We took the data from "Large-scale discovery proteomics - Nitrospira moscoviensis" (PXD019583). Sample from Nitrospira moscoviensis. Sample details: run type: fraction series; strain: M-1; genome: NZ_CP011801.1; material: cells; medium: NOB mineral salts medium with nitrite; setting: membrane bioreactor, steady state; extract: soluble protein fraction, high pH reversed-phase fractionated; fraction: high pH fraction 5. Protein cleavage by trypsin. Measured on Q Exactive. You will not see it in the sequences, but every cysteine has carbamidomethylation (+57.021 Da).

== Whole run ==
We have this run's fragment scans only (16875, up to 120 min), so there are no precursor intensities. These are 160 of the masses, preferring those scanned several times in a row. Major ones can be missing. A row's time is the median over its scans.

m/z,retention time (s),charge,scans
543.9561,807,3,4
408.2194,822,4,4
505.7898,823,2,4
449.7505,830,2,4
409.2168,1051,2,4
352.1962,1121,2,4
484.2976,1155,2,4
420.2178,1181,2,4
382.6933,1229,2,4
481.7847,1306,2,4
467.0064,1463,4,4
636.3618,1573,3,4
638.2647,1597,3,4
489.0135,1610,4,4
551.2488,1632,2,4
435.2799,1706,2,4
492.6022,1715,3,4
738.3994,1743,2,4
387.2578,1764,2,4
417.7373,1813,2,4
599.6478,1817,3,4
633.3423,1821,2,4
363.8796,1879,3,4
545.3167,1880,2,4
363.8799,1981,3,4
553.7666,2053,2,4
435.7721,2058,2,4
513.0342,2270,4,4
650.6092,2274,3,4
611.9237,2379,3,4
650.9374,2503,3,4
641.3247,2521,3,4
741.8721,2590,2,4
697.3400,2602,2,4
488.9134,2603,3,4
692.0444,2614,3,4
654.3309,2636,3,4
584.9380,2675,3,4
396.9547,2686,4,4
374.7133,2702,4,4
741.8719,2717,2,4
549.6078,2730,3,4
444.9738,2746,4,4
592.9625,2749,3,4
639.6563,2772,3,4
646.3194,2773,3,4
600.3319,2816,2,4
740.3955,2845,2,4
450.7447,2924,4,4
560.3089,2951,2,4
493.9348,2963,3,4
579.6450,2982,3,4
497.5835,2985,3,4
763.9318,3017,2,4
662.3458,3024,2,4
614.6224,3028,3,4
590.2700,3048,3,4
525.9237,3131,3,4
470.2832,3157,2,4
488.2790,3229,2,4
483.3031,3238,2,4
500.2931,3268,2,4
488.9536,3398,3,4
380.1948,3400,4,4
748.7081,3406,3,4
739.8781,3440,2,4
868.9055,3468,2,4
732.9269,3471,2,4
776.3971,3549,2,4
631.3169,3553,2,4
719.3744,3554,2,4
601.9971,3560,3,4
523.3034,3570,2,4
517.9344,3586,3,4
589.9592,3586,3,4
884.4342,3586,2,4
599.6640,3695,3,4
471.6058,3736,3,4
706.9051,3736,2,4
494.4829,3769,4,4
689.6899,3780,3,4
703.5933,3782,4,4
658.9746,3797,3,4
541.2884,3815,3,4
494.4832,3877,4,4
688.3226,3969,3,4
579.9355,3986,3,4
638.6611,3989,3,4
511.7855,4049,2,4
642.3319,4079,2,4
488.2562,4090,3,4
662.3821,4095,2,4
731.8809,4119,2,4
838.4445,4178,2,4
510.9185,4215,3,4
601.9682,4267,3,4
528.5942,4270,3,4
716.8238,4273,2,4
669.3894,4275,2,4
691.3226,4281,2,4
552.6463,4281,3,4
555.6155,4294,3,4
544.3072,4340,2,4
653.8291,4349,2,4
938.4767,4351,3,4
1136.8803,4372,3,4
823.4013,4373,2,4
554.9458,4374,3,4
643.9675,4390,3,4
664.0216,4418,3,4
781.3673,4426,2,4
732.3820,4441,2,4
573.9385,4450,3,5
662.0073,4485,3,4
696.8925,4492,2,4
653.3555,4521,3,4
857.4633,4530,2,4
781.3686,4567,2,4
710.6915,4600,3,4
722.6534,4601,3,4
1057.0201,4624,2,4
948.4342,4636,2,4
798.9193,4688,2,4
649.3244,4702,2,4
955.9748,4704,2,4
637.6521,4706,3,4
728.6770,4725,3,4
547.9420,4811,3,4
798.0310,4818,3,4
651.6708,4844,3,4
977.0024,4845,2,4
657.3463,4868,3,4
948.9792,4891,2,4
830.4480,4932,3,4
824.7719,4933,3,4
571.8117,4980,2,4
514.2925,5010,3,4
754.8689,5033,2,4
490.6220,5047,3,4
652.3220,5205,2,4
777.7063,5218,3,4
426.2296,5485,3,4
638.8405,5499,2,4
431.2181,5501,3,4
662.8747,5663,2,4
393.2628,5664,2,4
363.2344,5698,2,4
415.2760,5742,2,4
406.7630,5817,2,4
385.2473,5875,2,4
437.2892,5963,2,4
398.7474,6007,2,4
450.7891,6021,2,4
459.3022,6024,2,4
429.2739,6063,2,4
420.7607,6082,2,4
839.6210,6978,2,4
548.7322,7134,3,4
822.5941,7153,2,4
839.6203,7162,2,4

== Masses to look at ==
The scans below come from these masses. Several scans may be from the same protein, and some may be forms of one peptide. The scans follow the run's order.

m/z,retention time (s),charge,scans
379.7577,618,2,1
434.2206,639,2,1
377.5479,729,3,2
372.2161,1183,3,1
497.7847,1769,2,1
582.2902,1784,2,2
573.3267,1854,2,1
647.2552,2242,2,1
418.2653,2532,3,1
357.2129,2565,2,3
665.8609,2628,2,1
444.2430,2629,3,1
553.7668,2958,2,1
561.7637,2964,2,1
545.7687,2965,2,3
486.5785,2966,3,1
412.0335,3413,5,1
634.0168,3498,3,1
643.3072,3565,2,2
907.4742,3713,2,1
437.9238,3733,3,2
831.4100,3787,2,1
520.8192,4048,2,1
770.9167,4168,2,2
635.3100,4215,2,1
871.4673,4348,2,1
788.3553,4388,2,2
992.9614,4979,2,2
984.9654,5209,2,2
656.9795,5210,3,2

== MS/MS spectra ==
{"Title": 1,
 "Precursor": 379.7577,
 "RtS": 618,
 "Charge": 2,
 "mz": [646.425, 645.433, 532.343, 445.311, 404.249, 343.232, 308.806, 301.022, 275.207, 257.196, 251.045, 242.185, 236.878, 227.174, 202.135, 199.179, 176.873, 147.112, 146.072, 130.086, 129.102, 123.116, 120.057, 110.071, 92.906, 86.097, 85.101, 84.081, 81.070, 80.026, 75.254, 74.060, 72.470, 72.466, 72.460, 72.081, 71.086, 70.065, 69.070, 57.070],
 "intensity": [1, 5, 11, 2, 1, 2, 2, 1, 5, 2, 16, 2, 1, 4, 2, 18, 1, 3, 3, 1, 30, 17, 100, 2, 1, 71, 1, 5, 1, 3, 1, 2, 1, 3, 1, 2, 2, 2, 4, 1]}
Likeliest peptide: ILSGLKK (confidence 0.98)
Source protein: Transcriptional repressor NrdR (nrdR, A0A0K2G6T1)
Peak labels: 84.08 Imm-K-NH3; 86.10 Imm-L/I; 129.10 y1-H2O; 130.09 y1-NH3; 147.11 y1; 199.18 a2; 227.17 b2; 257.20 y2-H2O; 275.21 y2; 445.31 y4; 532.34 y5; 645.43 y6

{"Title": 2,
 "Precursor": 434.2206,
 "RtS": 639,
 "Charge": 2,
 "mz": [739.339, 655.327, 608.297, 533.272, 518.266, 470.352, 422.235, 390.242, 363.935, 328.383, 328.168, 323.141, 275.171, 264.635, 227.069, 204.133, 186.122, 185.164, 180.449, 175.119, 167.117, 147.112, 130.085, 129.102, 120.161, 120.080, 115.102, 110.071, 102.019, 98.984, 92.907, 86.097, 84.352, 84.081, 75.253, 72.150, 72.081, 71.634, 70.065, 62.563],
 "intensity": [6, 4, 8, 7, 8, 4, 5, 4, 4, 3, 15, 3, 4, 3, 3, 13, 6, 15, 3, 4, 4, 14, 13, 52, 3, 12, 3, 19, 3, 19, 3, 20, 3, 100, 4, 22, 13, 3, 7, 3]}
Likeliest peptide: KMADFAGK (confidence 0.99)
Source protein: ATP-citrate lyase, beta subunit (aclB, A0A0K2G827)
Peak labels: 84.08 Imm-K-NH3; 120.08 Imm-F; 129.10 y1-H2O; 130.09 y1-NH3; 147.11 y1; 186.12 y2-H2O; 204.13 y2; 275.17 y3; 422.24 y4; 608.30 y6; 739.34 y7

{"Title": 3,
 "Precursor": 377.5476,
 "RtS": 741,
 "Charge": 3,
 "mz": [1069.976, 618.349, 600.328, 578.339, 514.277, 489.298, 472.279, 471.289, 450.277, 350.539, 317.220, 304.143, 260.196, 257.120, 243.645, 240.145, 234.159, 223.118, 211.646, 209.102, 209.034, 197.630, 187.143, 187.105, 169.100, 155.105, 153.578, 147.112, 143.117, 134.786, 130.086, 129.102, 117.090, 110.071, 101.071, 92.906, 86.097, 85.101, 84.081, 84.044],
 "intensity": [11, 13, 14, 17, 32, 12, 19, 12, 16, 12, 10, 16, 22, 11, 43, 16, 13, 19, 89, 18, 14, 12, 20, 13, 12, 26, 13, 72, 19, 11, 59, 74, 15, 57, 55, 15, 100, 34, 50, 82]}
Likeliest peptide: M(+15.99)RPLQQTIK (confidence 0.99)
Source protein: HicB-like antitoxin of toxin-antitoxin system domain-containing protein (NITMOv2_4787, A0A0K2GJM5)
Peak labels: 84.04 Imm-Q-NH3; 84.08 Imm-K-NH3; 86.10 Imm-L/I; 101.07 Imm-Q; 129.10 y1-H2O; 130.09 y1-NH3; 147.11 y1; 240.15 b2-CH4SO; 260.20 y2; 304.14 b2; 450.28 b4-CH4SO; 471.29 y4-H2O; 472.28 y4-NH3; 489.30 y4; 514.28 b4; 578.34 b5-CH4SO; 600.33 y5-NH3

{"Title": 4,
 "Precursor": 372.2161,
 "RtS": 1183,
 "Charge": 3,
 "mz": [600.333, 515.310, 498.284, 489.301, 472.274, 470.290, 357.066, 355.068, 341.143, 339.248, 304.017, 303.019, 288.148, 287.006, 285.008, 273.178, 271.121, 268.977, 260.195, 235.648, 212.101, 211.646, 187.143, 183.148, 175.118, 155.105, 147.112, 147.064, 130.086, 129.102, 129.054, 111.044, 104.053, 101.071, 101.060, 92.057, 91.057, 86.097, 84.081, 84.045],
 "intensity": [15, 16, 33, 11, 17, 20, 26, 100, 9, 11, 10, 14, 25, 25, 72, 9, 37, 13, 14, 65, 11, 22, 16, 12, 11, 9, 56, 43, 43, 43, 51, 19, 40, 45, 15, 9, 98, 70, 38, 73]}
Against scan 3, this peptide measures about 15.99 Da lighter. Recurring here: that scan's y1, y2 and y4. Shifted by that mass: that scan's b2 to 288.15, b4 to 498.28.
Likeliest peptide: MRPLQQTIK (confidence 0.99)
Source protein: HicB-like antitoxin of toxin-antitoxin system domain-containing protein (NITMOv2_4787, A0A0K2GJM5)
Peak labels: 84.05 Imm-Q-NH3; 84.08 Imm-K-NH3; 86.10 Imm-L/I; 101.07 Imm-Q; 104.05 Imm-M; 129.10 y1-H2O; 130.09 y1-NH3; 147.11 y1; 260.20 y2; 271.12 b2-NH3; 288.15 b2; 470.29 a4; 472.27 y4-NH3; 489.30 y4; 498.28 b4; 600.33 y5-NH3

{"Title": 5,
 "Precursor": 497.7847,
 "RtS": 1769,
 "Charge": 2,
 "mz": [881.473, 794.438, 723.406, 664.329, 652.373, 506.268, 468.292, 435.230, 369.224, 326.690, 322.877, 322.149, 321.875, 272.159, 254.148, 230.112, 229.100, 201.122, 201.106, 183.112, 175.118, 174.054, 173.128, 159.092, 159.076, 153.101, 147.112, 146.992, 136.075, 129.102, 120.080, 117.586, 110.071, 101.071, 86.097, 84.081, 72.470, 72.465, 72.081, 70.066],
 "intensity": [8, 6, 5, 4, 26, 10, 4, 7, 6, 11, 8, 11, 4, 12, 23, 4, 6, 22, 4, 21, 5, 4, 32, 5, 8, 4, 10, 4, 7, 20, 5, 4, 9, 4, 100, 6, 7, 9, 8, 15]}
Likeliest peptide: LSAAPSHIAK (confidence 0.99)
Source protein: Lipoprotein (NITMOv2_1899, A0A0K2GBS1)
Peak labels: 70.07 Imm-P; 84.08 Imm-K-NH3; 86.10 Imm-L/I; 110.07 Imm-H; 129.10 y1-H2O; 147.11 y1; 159.08 int(SA); 173.13 a2; 183.11 b2-H2O; 201.12 b2; 230.11 int(SAA); 254.15 b3-H2O; 272.16 b3; 322.15 int(PSH); 326.69 y6++; 435.23 int(PSHI); 468.29 y4; 506.27 int(PSHIA); 652.37 y6; 664.33 b7; 723.41 y7; 794.44 y8; 881.47 y9

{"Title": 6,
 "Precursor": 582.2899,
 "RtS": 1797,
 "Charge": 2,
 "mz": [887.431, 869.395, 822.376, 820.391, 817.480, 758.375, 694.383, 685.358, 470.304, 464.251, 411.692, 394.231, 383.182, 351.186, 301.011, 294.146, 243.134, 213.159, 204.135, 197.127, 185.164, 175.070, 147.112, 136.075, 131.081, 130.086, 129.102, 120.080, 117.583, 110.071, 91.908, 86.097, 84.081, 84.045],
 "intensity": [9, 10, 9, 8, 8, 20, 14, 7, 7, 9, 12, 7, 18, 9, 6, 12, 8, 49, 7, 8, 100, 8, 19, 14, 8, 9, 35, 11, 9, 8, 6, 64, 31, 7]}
Likeliest peptide: VLEGPGM(+15.99)GLM(+15.99)K (confidence 0.99)
Source protein: ATP-citrate lyase, beta subunit (aclB, A0A0K2G827)
Peak labels: 84.05 Imm-E-H2O; 84.08 Imm-K-NH3; 86.10 Imm-L/I; 129.10 y1-H2O; 130.09 y1-NH3; 147.11 y1; 185.16 a2; 213.16 b2; 243.13 int(LE); 294.15 y2; 351.19 y7-CH4SO++; 383.18 y7++; 411.69 y8++; 464.25 y4; 822.38 y8

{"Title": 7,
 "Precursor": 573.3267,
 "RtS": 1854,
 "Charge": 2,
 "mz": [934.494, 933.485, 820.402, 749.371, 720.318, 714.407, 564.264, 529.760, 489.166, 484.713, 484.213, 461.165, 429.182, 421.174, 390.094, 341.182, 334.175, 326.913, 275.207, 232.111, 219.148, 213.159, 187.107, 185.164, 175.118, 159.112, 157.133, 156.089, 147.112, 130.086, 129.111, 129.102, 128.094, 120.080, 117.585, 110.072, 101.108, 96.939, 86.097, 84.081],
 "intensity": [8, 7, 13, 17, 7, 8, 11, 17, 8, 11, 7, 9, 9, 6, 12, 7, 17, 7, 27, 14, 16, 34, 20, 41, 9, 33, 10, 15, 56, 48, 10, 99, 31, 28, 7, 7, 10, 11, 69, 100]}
Likeliest peptide: LVIAGTSSNVGK (confidence 0.90)
Source protein: Cobyrinate a,c-diamide synthase (cobB, A0A0K2GAQ6)
Peak labels: 84.08 Imm-K-NH3; 86.10 Imm-L/I; 101.11 Imm-K; 129.10 y1-H2O; 130.09 y1-NH3; 147.11 y1; 185.16 a2; 187.11 y2-NH3; 213.16 b2; 749.37 y8; 820.40 y9; 933.49 y10; 934.49 y10 M+1

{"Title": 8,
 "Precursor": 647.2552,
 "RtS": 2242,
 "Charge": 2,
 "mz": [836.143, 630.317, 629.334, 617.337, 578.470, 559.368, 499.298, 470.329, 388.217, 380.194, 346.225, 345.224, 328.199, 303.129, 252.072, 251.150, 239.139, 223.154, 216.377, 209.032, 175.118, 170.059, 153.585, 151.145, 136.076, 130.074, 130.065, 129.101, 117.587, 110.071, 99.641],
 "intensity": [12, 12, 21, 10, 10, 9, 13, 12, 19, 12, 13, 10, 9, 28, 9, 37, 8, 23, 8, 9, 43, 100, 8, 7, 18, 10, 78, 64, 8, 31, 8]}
Likeliest peptide: none found

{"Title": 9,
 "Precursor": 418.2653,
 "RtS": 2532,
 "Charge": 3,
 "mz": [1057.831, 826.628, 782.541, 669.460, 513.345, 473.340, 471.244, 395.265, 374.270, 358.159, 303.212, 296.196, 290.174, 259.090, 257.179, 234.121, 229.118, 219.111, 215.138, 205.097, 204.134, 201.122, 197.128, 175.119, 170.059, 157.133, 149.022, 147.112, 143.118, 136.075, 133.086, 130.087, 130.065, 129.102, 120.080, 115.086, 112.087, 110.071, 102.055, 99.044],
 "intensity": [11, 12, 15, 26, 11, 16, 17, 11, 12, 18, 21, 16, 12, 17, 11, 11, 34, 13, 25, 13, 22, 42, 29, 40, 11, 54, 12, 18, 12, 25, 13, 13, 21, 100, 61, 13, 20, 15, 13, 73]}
Likeliest peptide: VEEILPVVVKK (confidence 0.99)
Source protein: Transcriptional repressor NrdR (nrdR, A0A0K2G6T1)
Peak labels: 102.06 Imm-E; 129.10 y1-H2O; 130.09 y1-NH3; 147.11 y1; 201.12 a2; 229.12 b2; 296.20 int(PVV); 358.16 b3; 374.27 y3; 395.27 int(PVVV); 471.24 b4; 473.34 y4; 669.46 y6; 782.54 y7

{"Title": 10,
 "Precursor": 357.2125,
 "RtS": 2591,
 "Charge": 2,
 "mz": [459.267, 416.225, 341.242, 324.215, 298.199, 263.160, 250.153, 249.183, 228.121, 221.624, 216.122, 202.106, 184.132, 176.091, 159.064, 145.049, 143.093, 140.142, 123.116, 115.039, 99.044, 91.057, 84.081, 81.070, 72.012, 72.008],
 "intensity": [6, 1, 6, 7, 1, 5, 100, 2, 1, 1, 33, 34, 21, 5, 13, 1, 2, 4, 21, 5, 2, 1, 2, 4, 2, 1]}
Likeliest peptide: ADGPLIK (confidence 0.35) or other (confidence 0.65)
Source protein: Uncharacterized protein (NITMOv2_0304, A0A0K2G804), if the peptide is right
Peak labels: 84.08 Imm-K-NH3

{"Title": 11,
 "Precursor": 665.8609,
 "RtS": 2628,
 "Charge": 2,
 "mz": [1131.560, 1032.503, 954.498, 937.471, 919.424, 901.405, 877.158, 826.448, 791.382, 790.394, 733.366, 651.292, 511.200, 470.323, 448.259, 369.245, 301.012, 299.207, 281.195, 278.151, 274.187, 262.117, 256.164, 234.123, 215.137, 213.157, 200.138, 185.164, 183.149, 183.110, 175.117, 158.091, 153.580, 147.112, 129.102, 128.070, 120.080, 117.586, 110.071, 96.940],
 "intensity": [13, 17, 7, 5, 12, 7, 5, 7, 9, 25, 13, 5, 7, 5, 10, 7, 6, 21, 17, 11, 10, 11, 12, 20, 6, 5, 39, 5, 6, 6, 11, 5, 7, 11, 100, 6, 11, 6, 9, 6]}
Likeliest peptide: AKVLEGPGMGLMK (confidence 0.99)
Source protein: ATP-citrate lyase, beta subunit (aclB, A0A0K2G827)
Peak labels: 129.10 y1-H2O; 147.11 y1; 183.11 b2-NH3; 200.14 b2; 278.15 y2; 281.20 b3-H2O; 299.21 b3; 448.26 y4; 733.37 y7; 790.39 y8; 901.41 y9-H2O; 919.42 y9; 1032.50 y10; 1131.56 y11

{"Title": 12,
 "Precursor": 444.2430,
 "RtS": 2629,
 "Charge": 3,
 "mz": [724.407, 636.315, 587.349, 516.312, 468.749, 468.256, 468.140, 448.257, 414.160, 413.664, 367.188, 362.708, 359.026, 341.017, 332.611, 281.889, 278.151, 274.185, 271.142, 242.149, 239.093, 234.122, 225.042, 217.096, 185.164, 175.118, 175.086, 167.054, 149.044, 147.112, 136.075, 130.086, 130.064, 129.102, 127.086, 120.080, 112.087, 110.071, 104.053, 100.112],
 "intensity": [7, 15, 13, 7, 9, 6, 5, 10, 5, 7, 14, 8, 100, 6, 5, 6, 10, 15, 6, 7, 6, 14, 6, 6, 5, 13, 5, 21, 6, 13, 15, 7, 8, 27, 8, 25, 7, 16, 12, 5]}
The same neutral mass as scan 11, in a different charge state and at about the same time. The peaks in common include scan 11's y1, y2 and y4.
Likeliest peptide: AKVLEGPGMGLMK (confidence 0.90)
Source protein: ATP-citrate lyase, beta subunit (aclB, A0A0K2G827)
Peak labels: 104.05 Imm-M; 129.10 y1-H2O; 130.09 y1-NH3; 147.11 y1; 278.15 y2; 367.19 y7++; 448.26 y4; 636.32 y6

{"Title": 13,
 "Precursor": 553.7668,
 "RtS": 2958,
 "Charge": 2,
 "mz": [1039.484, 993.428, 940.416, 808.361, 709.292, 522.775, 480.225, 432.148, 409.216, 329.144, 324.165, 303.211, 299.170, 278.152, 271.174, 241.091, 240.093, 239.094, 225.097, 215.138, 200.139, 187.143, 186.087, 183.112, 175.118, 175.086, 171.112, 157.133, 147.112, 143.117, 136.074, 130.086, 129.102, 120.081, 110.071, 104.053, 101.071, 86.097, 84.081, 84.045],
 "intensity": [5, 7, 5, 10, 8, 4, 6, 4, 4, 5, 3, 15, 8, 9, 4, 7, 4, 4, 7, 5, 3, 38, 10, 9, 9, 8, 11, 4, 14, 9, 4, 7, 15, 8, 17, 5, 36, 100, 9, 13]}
Likeliest peptide: LGQVNDWM(+15.99)K (confidence 0.95) or LGQVNDW(+15.99)MK (confidence 0.05)
The doubt is over which residue is modified.
Source protein: ATP-citrate lyase, beta subunit (aclB, A0A0K2G827)
Peak labels (first sequence): 84.05 Imm-Q-NH3; 84.08 Imm-K-NH3; 86.10 Imm-L/I; 101.07 Imm-Q; 104.05 Imm-M; 129.10 y1-H2O; 130.09 y1-NH3; 143.12 a2; 147.11 y1; 171.11 b2; 186.09 int(GQ); 271.17 a3; 299.17 b3; 329.14 int(VND); 480.23 y3; 709.29 y5; 808.36 y6

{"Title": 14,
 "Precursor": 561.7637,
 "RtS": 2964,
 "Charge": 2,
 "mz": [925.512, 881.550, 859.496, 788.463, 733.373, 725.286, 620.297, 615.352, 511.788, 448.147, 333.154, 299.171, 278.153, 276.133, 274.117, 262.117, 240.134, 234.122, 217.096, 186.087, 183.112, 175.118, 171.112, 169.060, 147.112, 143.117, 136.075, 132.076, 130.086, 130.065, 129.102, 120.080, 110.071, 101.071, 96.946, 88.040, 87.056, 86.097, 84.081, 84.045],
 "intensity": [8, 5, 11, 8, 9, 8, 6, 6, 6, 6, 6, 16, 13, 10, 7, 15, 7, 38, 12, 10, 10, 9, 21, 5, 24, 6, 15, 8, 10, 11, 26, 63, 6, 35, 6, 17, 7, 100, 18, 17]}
Compared with scan 13, this peptide measures about 15.99 Da heavier. Shared peaks include that scan's b2, b3 and y1. Moved by the same mass: scan 13's y5 to 725.29.
Likeliest peptide: LGQVNDW(+31.99)MK (confidence 0.85) or other (confidence 0.15)
Source protein: ATP-citrate lyase, beta subunit (aclB, A0A0K2G827)
Peak labels: 84.05 Imm-Q-NH3; 84.08 Imm-K-NH3; 86.10 Imm-L/I; 87.06 Imm-N; 88.04 Imm-D; 101.07 Imm-Q; 129.10 y1-H2O; 130.09 y1-NH3; 143.12 a2; 147.11 y1; 171.11 b2; 278.15 y2; 299.17 b3; 448.15 int(NDW(+31.99)); 725.29 y5

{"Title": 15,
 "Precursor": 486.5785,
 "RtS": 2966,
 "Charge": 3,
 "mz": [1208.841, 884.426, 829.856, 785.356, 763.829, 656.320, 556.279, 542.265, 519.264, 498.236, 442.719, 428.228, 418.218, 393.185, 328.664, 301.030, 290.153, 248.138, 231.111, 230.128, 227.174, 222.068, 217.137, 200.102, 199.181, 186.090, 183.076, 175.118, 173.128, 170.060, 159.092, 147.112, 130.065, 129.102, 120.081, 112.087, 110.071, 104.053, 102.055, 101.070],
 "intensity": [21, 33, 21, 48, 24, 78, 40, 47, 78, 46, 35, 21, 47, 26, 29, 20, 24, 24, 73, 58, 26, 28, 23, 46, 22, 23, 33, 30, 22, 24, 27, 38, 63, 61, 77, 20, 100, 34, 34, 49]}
Likeliest peptide: QFVAQVEHTWGR (confidence 0.99)
Source protein: 3-oxoacyl-(Acyl-carrier-protein) reductase (fabG, A0A0K2GHN6)
Peak labels: 101.07 a1; 102.06 Imm-E; 110.07 Imm-H; 112.09 Imm-R-NH3; 120.08 Imm-F; 159.09 Imm-W; 175.12 y1; 200.10 int(AQ); 248.14 a2; 328.66 y5++; 393.19 y6++; 418.22 y3; 428.23 b4-H2O; 442.72 y7++; 498.24 y8-NH3++; 519.26 y4; 542.27 y9++; 556.28 b5-H2O; 656.32 y5; 785.36 y6; 884.43 y7

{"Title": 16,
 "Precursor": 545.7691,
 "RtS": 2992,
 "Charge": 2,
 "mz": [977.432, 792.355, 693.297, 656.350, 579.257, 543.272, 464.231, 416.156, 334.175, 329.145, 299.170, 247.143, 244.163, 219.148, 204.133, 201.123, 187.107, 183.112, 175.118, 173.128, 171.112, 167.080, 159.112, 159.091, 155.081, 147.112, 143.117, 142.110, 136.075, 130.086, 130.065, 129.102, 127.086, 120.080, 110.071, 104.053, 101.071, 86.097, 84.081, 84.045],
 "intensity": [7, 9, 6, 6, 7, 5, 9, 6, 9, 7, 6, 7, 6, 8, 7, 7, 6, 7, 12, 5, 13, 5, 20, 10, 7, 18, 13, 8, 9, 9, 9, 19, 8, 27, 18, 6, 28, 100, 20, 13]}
Compared with scan 13, the neutral mass is about 16.00 Da lighter. Shared peaks include scan 13's b2, b3 and y1. Moved by the same mass: scan 13's y3 to 464.23, y5 to 693.30.
Likeliest peptide: LGQVNDWMK (confidence 0.99)
Source protein: ATP-citrate lyase, beta subunit (aclB, A0A0K2G827)
Peak labels: 84.05 Imm-Q-NH3; 84.08 Imm-K-NH3; 86.10 Imm-L/I; 101.07 Imm-Q; 104.05 Imm-M; 129.10 y1-H2O; 130.09 y1-NH3; 143.12 a2; 147.11 y1; 159.09 Imm-W; 171.11 b2; 299.17 b3; 329.15 int(VND); 416.16 int(NDW); 464.23 y3; 579.26 y4; 693.30 y5

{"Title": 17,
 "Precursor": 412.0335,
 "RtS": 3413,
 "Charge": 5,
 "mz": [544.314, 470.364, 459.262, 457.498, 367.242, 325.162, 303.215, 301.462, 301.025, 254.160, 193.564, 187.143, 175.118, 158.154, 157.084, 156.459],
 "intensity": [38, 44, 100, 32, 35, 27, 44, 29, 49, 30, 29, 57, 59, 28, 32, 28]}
Likeliest peptide: RPISTATIEAVTDRIEKR (confidence 0.90)
Source protein: Transcriptional repressor NrdR (nrdR, A0A0K2G6T1)
Peak labels: 175.12 y1; 254.16 b2; 303.22 y2; 367.24 b3; 459.26 y7++; 544.31 y9++

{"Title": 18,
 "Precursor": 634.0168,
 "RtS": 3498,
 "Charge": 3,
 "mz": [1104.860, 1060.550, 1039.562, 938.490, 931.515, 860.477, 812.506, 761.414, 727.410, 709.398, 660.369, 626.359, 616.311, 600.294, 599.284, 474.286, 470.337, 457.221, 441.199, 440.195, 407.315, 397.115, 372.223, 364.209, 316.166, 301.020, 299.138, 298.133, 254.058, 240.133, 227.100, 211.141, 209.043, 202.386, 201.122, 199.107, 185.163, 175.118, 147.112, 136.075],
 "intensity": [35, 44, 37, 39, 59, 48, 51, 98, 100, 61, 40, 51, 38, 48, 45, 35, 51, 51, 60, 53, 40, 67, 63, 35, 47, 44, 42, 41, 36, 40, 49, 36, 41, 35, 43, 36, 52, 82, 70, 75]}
Likeliest peptide: RPISTATIEAVTDRIEK (confidence 0.99)
Source protein: Transcriptional repressor NrdR (nrdR, A0A0K2G6T1)
Peak labels: 147.11 y1; 175.12 b3-H2O++; 364.21 b7++; 626.36 b6; 660.37 y5; 709.40 b7-H2O; 727.41 b7; 761.41 y6; 860.48 y7; 931.52 y8; 1060.55 y9

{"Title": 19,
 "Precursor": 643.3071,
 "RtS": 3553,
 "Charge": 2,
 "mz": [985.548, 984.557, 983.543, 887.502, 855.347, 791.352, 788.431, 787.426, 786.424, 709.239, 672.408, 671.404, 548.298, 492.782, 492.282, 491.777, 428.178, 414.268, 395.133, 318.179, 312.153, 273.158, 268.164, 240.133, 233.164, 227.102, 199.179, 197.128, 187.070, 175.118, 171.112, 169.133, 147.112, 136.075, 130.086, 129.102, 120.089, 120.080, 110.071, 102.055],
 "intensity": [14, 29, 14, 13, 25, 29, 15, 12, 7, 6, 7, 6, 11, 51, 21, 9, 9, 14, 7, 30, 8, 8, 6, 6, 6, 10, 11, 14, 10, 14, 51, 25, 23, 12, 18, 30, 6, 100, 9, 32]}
Likeliest peptide: LGFLPGDM(+15.99)YEK (confidence 0.90)
Source protein: PhoH-like protein (ybeZ, A0A0K2GJL4)
Peak labels: 102.06 Imm-E; 120.08 Imm-F; 129.10 y1-H2O; 130.09 y1-NH3; 136.08 Imm-Y; 147.11 y1; 171.11 b2; 268.16 int(LPG); 318.18 b3; 428.18 y7++; 709.24 int(PGDM(+15.99)YE); 791.35 y7-CH4SO; 855.35 y7

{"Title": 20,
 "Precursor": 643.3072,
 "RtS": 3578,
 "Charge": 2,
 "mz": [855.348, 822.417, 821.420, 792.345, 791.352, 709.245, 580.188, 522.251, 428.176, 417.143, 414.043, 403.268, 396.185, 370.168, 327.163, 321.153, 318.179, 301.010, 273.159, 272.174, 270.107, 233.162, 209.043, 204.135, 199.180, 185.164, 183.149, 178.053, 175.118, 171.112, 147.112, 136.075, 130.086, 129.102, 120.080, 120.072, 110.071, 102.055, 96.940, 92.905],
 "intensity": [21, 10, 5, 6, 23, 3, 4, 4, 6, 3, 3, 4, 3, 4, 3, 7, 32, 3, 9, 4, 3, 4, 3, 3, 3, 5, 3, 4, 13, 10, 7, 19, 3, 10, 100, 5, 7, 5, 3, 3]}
The same precursor as scan 19 and at about the same time. Shared peaks include scan 19's b2, b3, y1, y7 and y7++.
Likeliest peptide: LGFLPGDM(+15.99)YEK (confidence 0.90)
Source protein: PhoH-like protein (ybeZ, A0A0K2GJL4)
Peak labels: 102.06 Imm-E; 120.08 Imm-F; 129.10 y1-H2O; 130.09 y1-NH3; 136.08 Imm-Y; 147.11 y1; 171.11 b2; 270.11 int(PGD); 318.18 b3; 417.14 int(PGDM(+15.99)); 428.18 y7++; 522.25 y4-CH4SO; 709.25 int(PGDM(+15.99)YE); 791.35 y7-CH4SO; 855.35 y7

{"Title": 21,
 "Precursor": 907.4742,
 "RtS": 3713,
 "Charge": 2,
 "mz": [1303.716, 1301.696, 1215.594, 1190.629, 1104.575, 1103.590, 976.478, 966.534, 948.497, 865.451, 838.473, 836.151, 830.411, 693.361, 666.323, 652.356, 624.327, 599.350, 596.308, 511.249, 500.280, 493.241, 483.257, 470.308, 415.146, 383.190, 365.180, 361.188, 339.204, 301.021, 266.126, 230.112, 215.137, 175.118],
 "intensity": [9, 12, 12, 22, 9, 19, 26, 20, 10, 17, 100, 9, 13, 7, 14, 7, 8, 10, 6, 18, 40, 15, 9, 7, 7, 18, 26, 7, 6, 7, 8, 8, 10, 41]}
Likeliest peptide: (-17.03)-QGITQLSHQPAAVPLDR (confidence 0.99)
Source protein: Predicted DNA-binding protein ribbon-helix-helix domain-containing protein (NITMOv2_3054, A0A0K2GES8)
Peak labels: 175.12 y1; 215.14 int(IT); 230.11 int(TQ); 266.13 int(HQ); 365.18 b4-H2O; 383.19 b4; 483.26 y4-NH3; 493.24 b5-H2O; 500.28 y4; 511.25 b5; 599.35 y5; 624.33 b6; 652.36 y12++; 830.41 b8-H2O; 838.47 y8; 966.53 y9; 976.48 b9; 1103.59 y10; 1190.63 y11; 1215.59 b12; 1303.72 y12

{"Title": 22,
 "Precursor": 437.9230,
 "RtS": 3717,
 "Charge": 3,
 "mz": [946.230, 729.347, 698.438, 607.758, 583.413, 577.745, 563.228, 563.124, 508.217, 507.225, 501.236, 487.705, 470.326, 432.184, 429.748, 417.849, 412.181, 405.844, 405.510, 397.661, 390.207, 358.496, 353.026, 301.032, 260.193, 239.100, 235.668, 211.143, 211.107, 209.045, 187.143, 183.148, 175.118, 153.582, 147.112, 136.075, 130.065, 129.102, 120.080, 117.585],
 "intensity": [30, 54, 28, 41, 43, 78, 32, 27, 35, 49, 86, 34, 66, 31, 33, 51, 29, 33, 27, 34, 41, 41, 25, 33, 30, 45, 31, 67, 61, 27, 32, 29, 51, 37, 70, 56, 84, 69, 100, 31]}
Likeliest peptide: DRTQLDLPLLK (confidence 0.99)
Source protein: Ribonuclease D (rnd, A0A0K2GC38)
Peak labels: 129.10 y1-H2O; 147.11 y1; 187.14 y3++; 235.67 y4++; 260.19 y2; 470.33 y4; 501.24 b4; 583.41 y5; 698.44 y6; 729.35 b6

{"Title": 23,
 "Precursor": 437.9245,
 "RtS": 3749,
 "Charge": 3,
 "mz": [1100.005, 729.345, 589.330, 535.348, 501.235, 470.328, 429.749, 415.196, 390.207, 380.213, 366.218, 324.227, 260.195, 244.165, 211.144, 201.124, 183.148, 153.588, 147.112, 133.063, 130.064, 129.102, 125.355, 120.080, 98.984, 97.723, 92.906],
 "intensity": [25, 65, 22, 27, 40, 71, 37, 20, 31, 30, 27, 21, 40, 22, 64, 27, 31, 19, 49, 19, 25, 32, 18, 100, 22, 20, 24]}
Same precursor as scan 22. The peaks in common include scan 22's b4, b6, y1, y2 and y4.
Likeliest peptide: DRTQLDLPLLK (confidence 0.99)
Source protein: Ribonuclease D (rnd, A0A0K2GC38)
Peak labels: 129.10 y1-H2O; 147.11 y1; 260.20 y2; 324.23 int(LPL); 470.33 y4; 501.24 b4; 729.35 b6

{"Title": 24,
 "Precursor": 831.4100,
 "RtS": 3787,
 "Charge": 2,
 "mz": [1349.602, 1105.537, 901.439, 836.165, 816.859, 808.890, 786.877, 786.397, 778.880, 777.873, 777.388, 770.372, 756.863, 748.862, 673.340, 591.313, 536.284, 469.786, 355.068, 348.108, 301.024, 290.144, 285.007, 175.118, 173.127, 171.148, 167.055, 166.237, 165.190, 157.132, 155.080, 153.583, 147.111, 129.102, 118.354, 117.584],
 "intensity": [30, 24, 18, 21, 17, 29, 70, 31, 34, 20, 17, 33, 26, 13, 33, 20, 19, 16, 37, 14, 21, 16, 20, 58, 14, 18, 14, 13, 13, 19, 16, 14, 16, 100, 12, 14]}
Likeliest peptide: ALKDEGFDIHVFDR (confidence 0.99)
Source protein: ATP-citrate lyase, beta subunit (aclB, A0A0K2G827)
Peak labels: 157.13 a2; 175.12 y1; 290.14 y2; 536.28 y4; 673.34 y5; 901.44 y7; 1105.54 y9; 1349.60 y11

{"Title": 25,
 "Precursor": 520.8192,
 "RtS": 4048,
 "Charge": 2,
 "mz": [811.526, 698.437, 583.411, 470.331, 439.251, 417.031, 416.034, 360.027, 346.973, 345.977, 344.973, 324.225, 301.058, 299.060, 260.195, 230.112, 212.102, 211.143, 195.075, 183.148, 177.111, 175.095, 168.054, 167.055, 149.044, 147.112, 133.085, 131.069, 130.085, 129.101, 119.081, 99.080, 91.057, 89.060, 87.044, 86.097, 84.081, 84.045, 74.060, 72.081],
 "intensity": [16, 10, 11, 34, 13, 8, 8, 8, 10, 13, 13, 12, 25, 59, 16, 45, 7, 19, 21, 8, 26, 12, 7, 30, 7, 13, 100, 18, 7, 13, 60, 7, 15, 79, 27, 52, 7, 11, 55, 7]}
Compared with scan 22, the neutral mass is about 271.12 Da lighter. Recurring here: scan 22's y1, y2, y4, y5 and y6. Moved by the same mass: that scan's b4 to 230.11 (b2 here).
Likeliest peptide: TQLDLPLLK (confidence 0.99)
Source protein: Ribonuclease D (rnd, A0A0K2GC38)
Peak labels: 74.06 a1; 84.05 Imm-Q-NH3; 84.08 Imm-K-NH3; 86.10 Imm-L/I; 129.10 y1-H2O; 130.09 y1-NH3; 147.11 y1; 212.10 b2-H2O; 230.11 b2; 260.20 y2; 324.23 int(LPL); 439.25 int(LDLP); 470.33 y4; 583.41 y5; 698.44 y6; 811.53 y7

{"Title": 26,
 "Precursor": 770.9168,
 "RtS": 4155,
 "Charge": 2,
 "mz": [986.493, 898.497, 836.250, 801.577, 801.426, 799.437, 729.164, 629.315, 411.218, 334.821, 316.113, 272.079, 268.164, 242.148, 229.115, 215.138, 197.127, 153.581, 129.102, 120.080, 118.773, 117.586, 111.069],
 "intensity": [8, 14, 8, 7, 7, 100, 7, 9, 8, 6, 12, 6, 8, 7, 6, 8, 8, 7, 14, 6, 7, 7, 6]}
Likeliest peptide: ITAEDLVPATLNQR (confidence 0.60) or other (confidence 0.40)
Source protein: Trypsin-like serine peptidase, S1C (NITMOv2_0373, A0A0K2G7G1), if the peptide is right
Peak labels: 197.13 b2-H2O; 215.14 b2; 268.16 b3-H2O; 316.11 int(AED); 799.44 y7; 898.50 y8

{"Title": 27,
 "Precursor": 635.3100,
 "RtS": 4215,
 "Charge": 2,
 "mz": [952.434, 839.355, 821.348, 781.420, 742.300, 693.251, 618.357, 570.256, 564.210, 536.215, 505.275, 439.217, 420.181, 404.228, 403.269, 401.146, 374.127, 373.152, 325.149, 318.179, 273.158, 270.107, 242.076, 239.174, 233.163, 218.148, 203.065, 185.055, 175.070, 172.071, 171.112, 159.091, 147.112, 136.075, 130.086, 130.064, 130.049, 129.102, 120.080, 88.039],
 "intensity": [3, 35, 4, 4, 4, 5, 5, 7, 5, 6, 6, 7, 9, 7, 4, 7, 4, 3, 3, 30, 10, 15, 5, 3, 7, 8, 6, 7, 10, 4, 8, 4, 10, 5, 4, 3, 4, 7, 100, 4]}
Compared with scan 19, the neutral mass is about 15.99 Da lighter. Shared peaks include that scan's b2, b3 and y1. Moved by the same mass, divided by the ion's charge: that scan's y7 to 839.36, y7++ to 420.18.
Likeliest peptide: LGFLPGDMYEK (confidence 0.99)
Source protein: PhoH-like protein (ybeZ, A0A0K2GJL4)
Peak labels: 88.04 Imm-D; 120.08 Imm-F; 129.10 y1-H2O; 130.09 y1-NH3; 136.08 Imm-Y; 147.11 y1; 171.11 b2; 270.11 int(PGD); 318.18 b3; 401.15 int(PGDM); 420.18 y7++; 439.22 y3; 564.21 int(PGDMY); 570.26 y4; 693.25 int(PGDMYE); 742.30 y6; 821.35 y7-H2O; 839.36 y7; 952.43 y8

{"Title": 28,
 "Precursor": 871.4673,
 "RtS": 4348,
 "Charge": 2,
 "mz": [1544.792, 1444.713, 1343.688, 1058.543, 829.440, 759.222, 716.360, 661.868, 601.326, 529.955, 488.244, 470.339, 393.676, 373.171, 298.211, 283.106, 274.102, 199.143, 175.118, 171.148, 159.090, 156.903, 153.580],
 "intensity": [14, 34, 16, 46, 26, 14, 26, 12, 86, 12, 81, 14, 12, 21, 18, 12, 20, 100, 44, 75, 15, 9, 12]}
Likeliest peptide: VVVTGDITQIDLPTDR (confidence 0.99)
Source protein: PhoH-like protein (ybeZ, A0A0K2GJL4)
Peak labels: 171.15 a2; 175.12 y1; 199.14 b2; 274.10 int(TGD); 298.21 b3; 373.17 int(VTGD); 488.24 y4; 601.33 y5; 716.36 y6; 829.44 y7; 1058.54 y9; 1343.69 y12; 1444.71 y13

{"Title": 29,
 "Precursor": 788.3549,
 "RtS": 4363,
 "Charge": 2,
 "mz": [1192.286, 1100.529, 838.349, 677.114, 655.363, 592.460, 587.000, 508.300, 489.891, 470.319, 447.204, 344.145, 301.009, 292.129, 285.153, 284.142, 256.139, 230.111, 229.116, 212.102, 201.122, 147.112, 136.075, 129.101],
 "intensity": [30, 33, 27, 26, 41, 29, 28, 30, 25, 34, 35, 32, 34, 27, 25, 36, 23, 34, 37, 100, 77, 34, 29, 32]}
Likeliest peptide: DIDMGLCDFPHVR with an M+1 precursor (confidence 0.90)
Source protein: DUF2203 domain-containing protein (NITMOv2_0818, A0A0K2G8G6)
Peak labels: 201.12 a2; 229.12 b2; 344.15 b3; 508.30 y4; 655.36 y5; 1100.53 y9

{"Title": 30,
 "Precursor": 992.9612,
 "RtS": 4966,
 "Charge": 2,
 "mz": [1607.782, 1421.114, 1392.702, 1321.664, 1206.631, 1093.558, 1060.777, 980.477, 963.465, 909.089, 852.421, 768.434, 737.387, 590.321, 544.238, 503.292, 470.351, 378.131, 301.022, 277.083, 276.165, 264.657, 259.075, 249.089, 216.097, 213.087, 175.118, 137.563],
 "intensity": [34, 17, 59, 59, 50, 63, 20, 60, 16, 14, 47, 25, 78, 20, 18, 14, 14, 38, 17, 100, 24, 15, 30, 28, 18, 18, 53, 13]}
Likeliest peptide: M(+15.99)ETSQADLLQDFSQVTR (confidence 0.99)
Source protein: Uncharacterized protein (NITMOv2_4574, A0A0K2GK18)
Peak labels: 175.12 y1; 213.09 b2-CH4SO; 216.10 int(SQ); 249.09 a2; 259.08 b2-H2O; 276.17 y2; 277.08 b2; 378.13 b3; 503.29 y4; 590.32 y5; 737.39 y6; 852.42 y7; 980.48 y8; 1093.56 y9; 1206.63 y10; 1321.66 y11; 1392.70 y12; 1607.78 y14

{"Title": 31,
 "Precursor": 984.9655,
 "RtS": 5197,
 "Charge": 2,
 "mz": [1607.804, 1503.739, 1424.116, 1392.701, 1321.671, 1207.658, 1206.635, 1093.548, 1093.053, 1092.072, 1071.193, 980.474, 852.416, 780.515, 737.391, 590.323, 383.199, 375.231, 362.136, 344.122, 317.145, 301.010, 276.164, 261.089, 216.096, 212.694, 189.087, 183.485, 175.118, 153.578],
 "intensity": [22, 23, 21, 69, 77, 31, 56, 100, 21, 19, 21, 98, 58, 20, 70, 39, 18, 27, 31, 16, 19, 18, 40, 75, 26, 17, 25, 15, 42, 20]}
Relative to scan 30, the neutral mass is about 15.99 Da lighter. The peaks in common include scan 30's y6, y7, y8, y9, y10, y11, y12 and y14. Shifted by that mass: scan 30's b2 to 261.09, b3 to 362.14.
Likeliest peptide: METSQADLLQDFSQVTR (confidence 0.99)
Source protein: Uncharacterized protein (NITMOv2_4574, A0A0K2GK18)
Peak labels: 175.12 y1; 189.09 int(TS); 216.10 int(SQ); 261.09 b2; 276.16 y2; 317.15 int(TSQ); 344.12 b3-H2O; 362.14 b3; 375.23 y3; 590.32 y5; 737.39 y6; 852.42 y7; 980.47 y8; 1093.55 y9; 1206.64 y10; 1321.67 y11; 1392.70 y12; 1503.74 y13-NH3; 1607.80 y14

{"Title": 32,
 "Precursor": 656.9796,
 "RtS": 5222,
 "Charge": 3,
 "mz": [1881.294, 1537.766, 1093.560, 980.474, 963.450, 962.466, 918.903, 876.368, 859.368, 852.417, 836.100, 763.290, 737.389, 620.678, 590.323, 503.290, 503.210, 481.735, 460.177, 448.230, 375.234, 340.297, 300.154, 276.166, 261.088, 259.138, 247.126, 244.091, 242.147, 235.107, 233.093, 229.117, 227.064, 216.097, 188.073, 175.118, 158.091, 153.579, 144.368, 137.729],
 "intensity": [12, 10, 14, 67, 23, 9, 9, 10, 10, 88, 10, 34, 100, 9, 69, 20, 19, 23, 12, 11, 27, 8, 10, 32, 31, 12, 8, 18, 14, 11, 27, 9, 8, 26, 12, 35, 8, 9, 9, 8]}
The same neutral mass as scan 31, at another charge and at about the same time. Recurring here: that scan's y1, y2, y3, y5, y6, y7, y8 and y9.
Likeliest peptide: METSQADLLQDFSQVTR (confidence 0.99)
Source protein: Uncharacterized protein (NITMOv2_4574, A0A0K2GK18)
Peak labels: 158.09 y1-NH3; 175.12 y1; 216.10 int(SQ); 229.12 int(DL); 233.09 a2; 235.11 int(FS); 242.15 int(LQ); 244.09 int(QD); 259.14 y2-NH3; 261.09 b2; 276.17 y2; 300.15 int(ADL); 375.23 y3; 481.74 y8-H2O++; 503.29 y4; 590.32 y5; 737.39 y6; 763.29 b7; 852.42 y7; 876.37 b8; 962.47 y8-H2O; 963.45 y8-NH3; 980.47 y8; 1093.56 y9

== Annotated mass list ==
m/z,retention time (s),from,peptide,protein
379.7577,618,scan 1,ILSGLKK,nrdR
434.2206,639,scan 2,KMADFAGK,aclB
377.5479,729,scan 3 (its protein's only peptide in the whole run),M(+15.99)RPLQQTIK,HicB-like antitoxin of toxin-antitoxin system domain-containing protein (A0A0K2GJM5) (rests on one peptide)
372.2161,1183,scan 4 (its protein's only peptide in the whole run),MRPLQQTIK,HicB-like antitoxin of toxin-antitoxin system domain-containing protein (A0A0K2GJM5) (rests on one peptide)
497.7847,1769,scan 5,LSAAPSHIAK,Lipoprotein (A0A0K2GBS1)
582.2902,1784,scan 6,VLEGPGM(+15.99)GLM(+15.99)K,aclB
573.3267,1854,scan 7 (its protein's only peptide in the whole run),LVIAGTSSNVGK,cobB (rests on one peptide)
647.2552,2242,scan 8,unassigned,-
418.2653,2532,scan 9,VEEILPVVVKK,nrdR
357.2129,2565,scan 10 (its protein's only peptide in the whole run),ADGPLIK (only a guess),"Uncharacterized protein (A0A0K2G804), if the peptide is right (rests on one peptide)"
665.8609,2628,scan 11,AKVLEGPGMGLMK,aclB
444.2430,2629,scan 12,AKVLEGPGMGLMK,aclB
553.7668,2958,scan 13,LGQVNDWM(+15.99)K (site uncertain),aclB
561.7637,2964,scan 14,LGQVNDW(+31.99)MK,aclB
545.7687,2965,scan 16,LGQVNDWMK,aclB
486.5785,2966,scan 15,QFVAQVEHTWGR,fabG
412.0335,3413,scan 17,RPISTATIEAVTDRIEKR,nrdR
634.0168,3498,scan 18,RPISTATIEAVTDRIEK,nrdR
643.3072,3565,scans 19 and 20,LGFLPGDM(+15.99)YEK,ybeZ
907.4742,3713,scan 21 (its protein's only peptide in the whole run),(-17.03)-QGITQLSHQPAAVPLDR,Predicted DNA-binding protein ribbon-helix-helix domain-containing protein (A0A0K2GES8) (rests on one peptide)
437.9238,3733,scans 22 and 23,DRTQLDLPLLK,rnd
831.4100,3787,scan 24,ALKDEGFDIHVFDR,aclB
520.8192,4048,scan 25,TQLDLPLLK,rnd
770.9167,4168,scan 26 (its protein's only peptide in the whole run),ITAEDLVPATLNQR (uncertain),"Trypsin-like serine peptidase, S1C (A0A0K2G7G1), if the peptide is right (rests on one peptide)"
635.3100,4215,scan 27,LGFLPGDMYEK,ybeZ
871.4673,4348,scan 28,VVVTGDITQIDLPTDR,ybeZ
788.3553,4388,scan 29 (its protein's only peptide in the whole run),DIDMGLCDFPHVR with an M+1 precursor,DUF2203 domain-containing protein (A0A0K2G8G6) (rests on one peptide)
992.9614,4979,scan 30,M(+15.99)ETSQADLLQDFSQVTR,Uncharacterized protein (A0A0K2GK18)
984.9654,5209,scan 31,METSQADLLQDFSQVTR,Uncharacterized protein (A0A0K2GK18)
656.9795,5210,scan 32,METSQADLLQDFSQVTR,Uncharacterized protein (A0A0K2GK18)

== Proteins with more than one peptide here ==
- Scans 1, 9, 17 and 18: 4 peptides of Transcriptional repressor NrdR (nrdR, A0A0K2G6T1). These scans cover residues 44-54, 66-72 and 77-94 of its 154 residues.
- Scans 2, 6, 11, 12, 13, 14, 16 and 24: 5 peptides of ATP-citrate lyase, beta subunit (aclB, A0A0K2G827). These scans cover residues 2-14, 35-43, 167-174 and 371-384 of its 398 residues.
- Scans 19, 20, 27 and 28: 2 peptides of PhoH-like protein (ybeZ, A0A0K2GJL4). These scans cover residues 177-187 and 261-276 of its 359 residues.
- Scans 22, 23 and 25: 2 peptides of Ribonuclease D (rnd, A0A0K2GC38). These scans cover residues 349-359 of its 396 residues.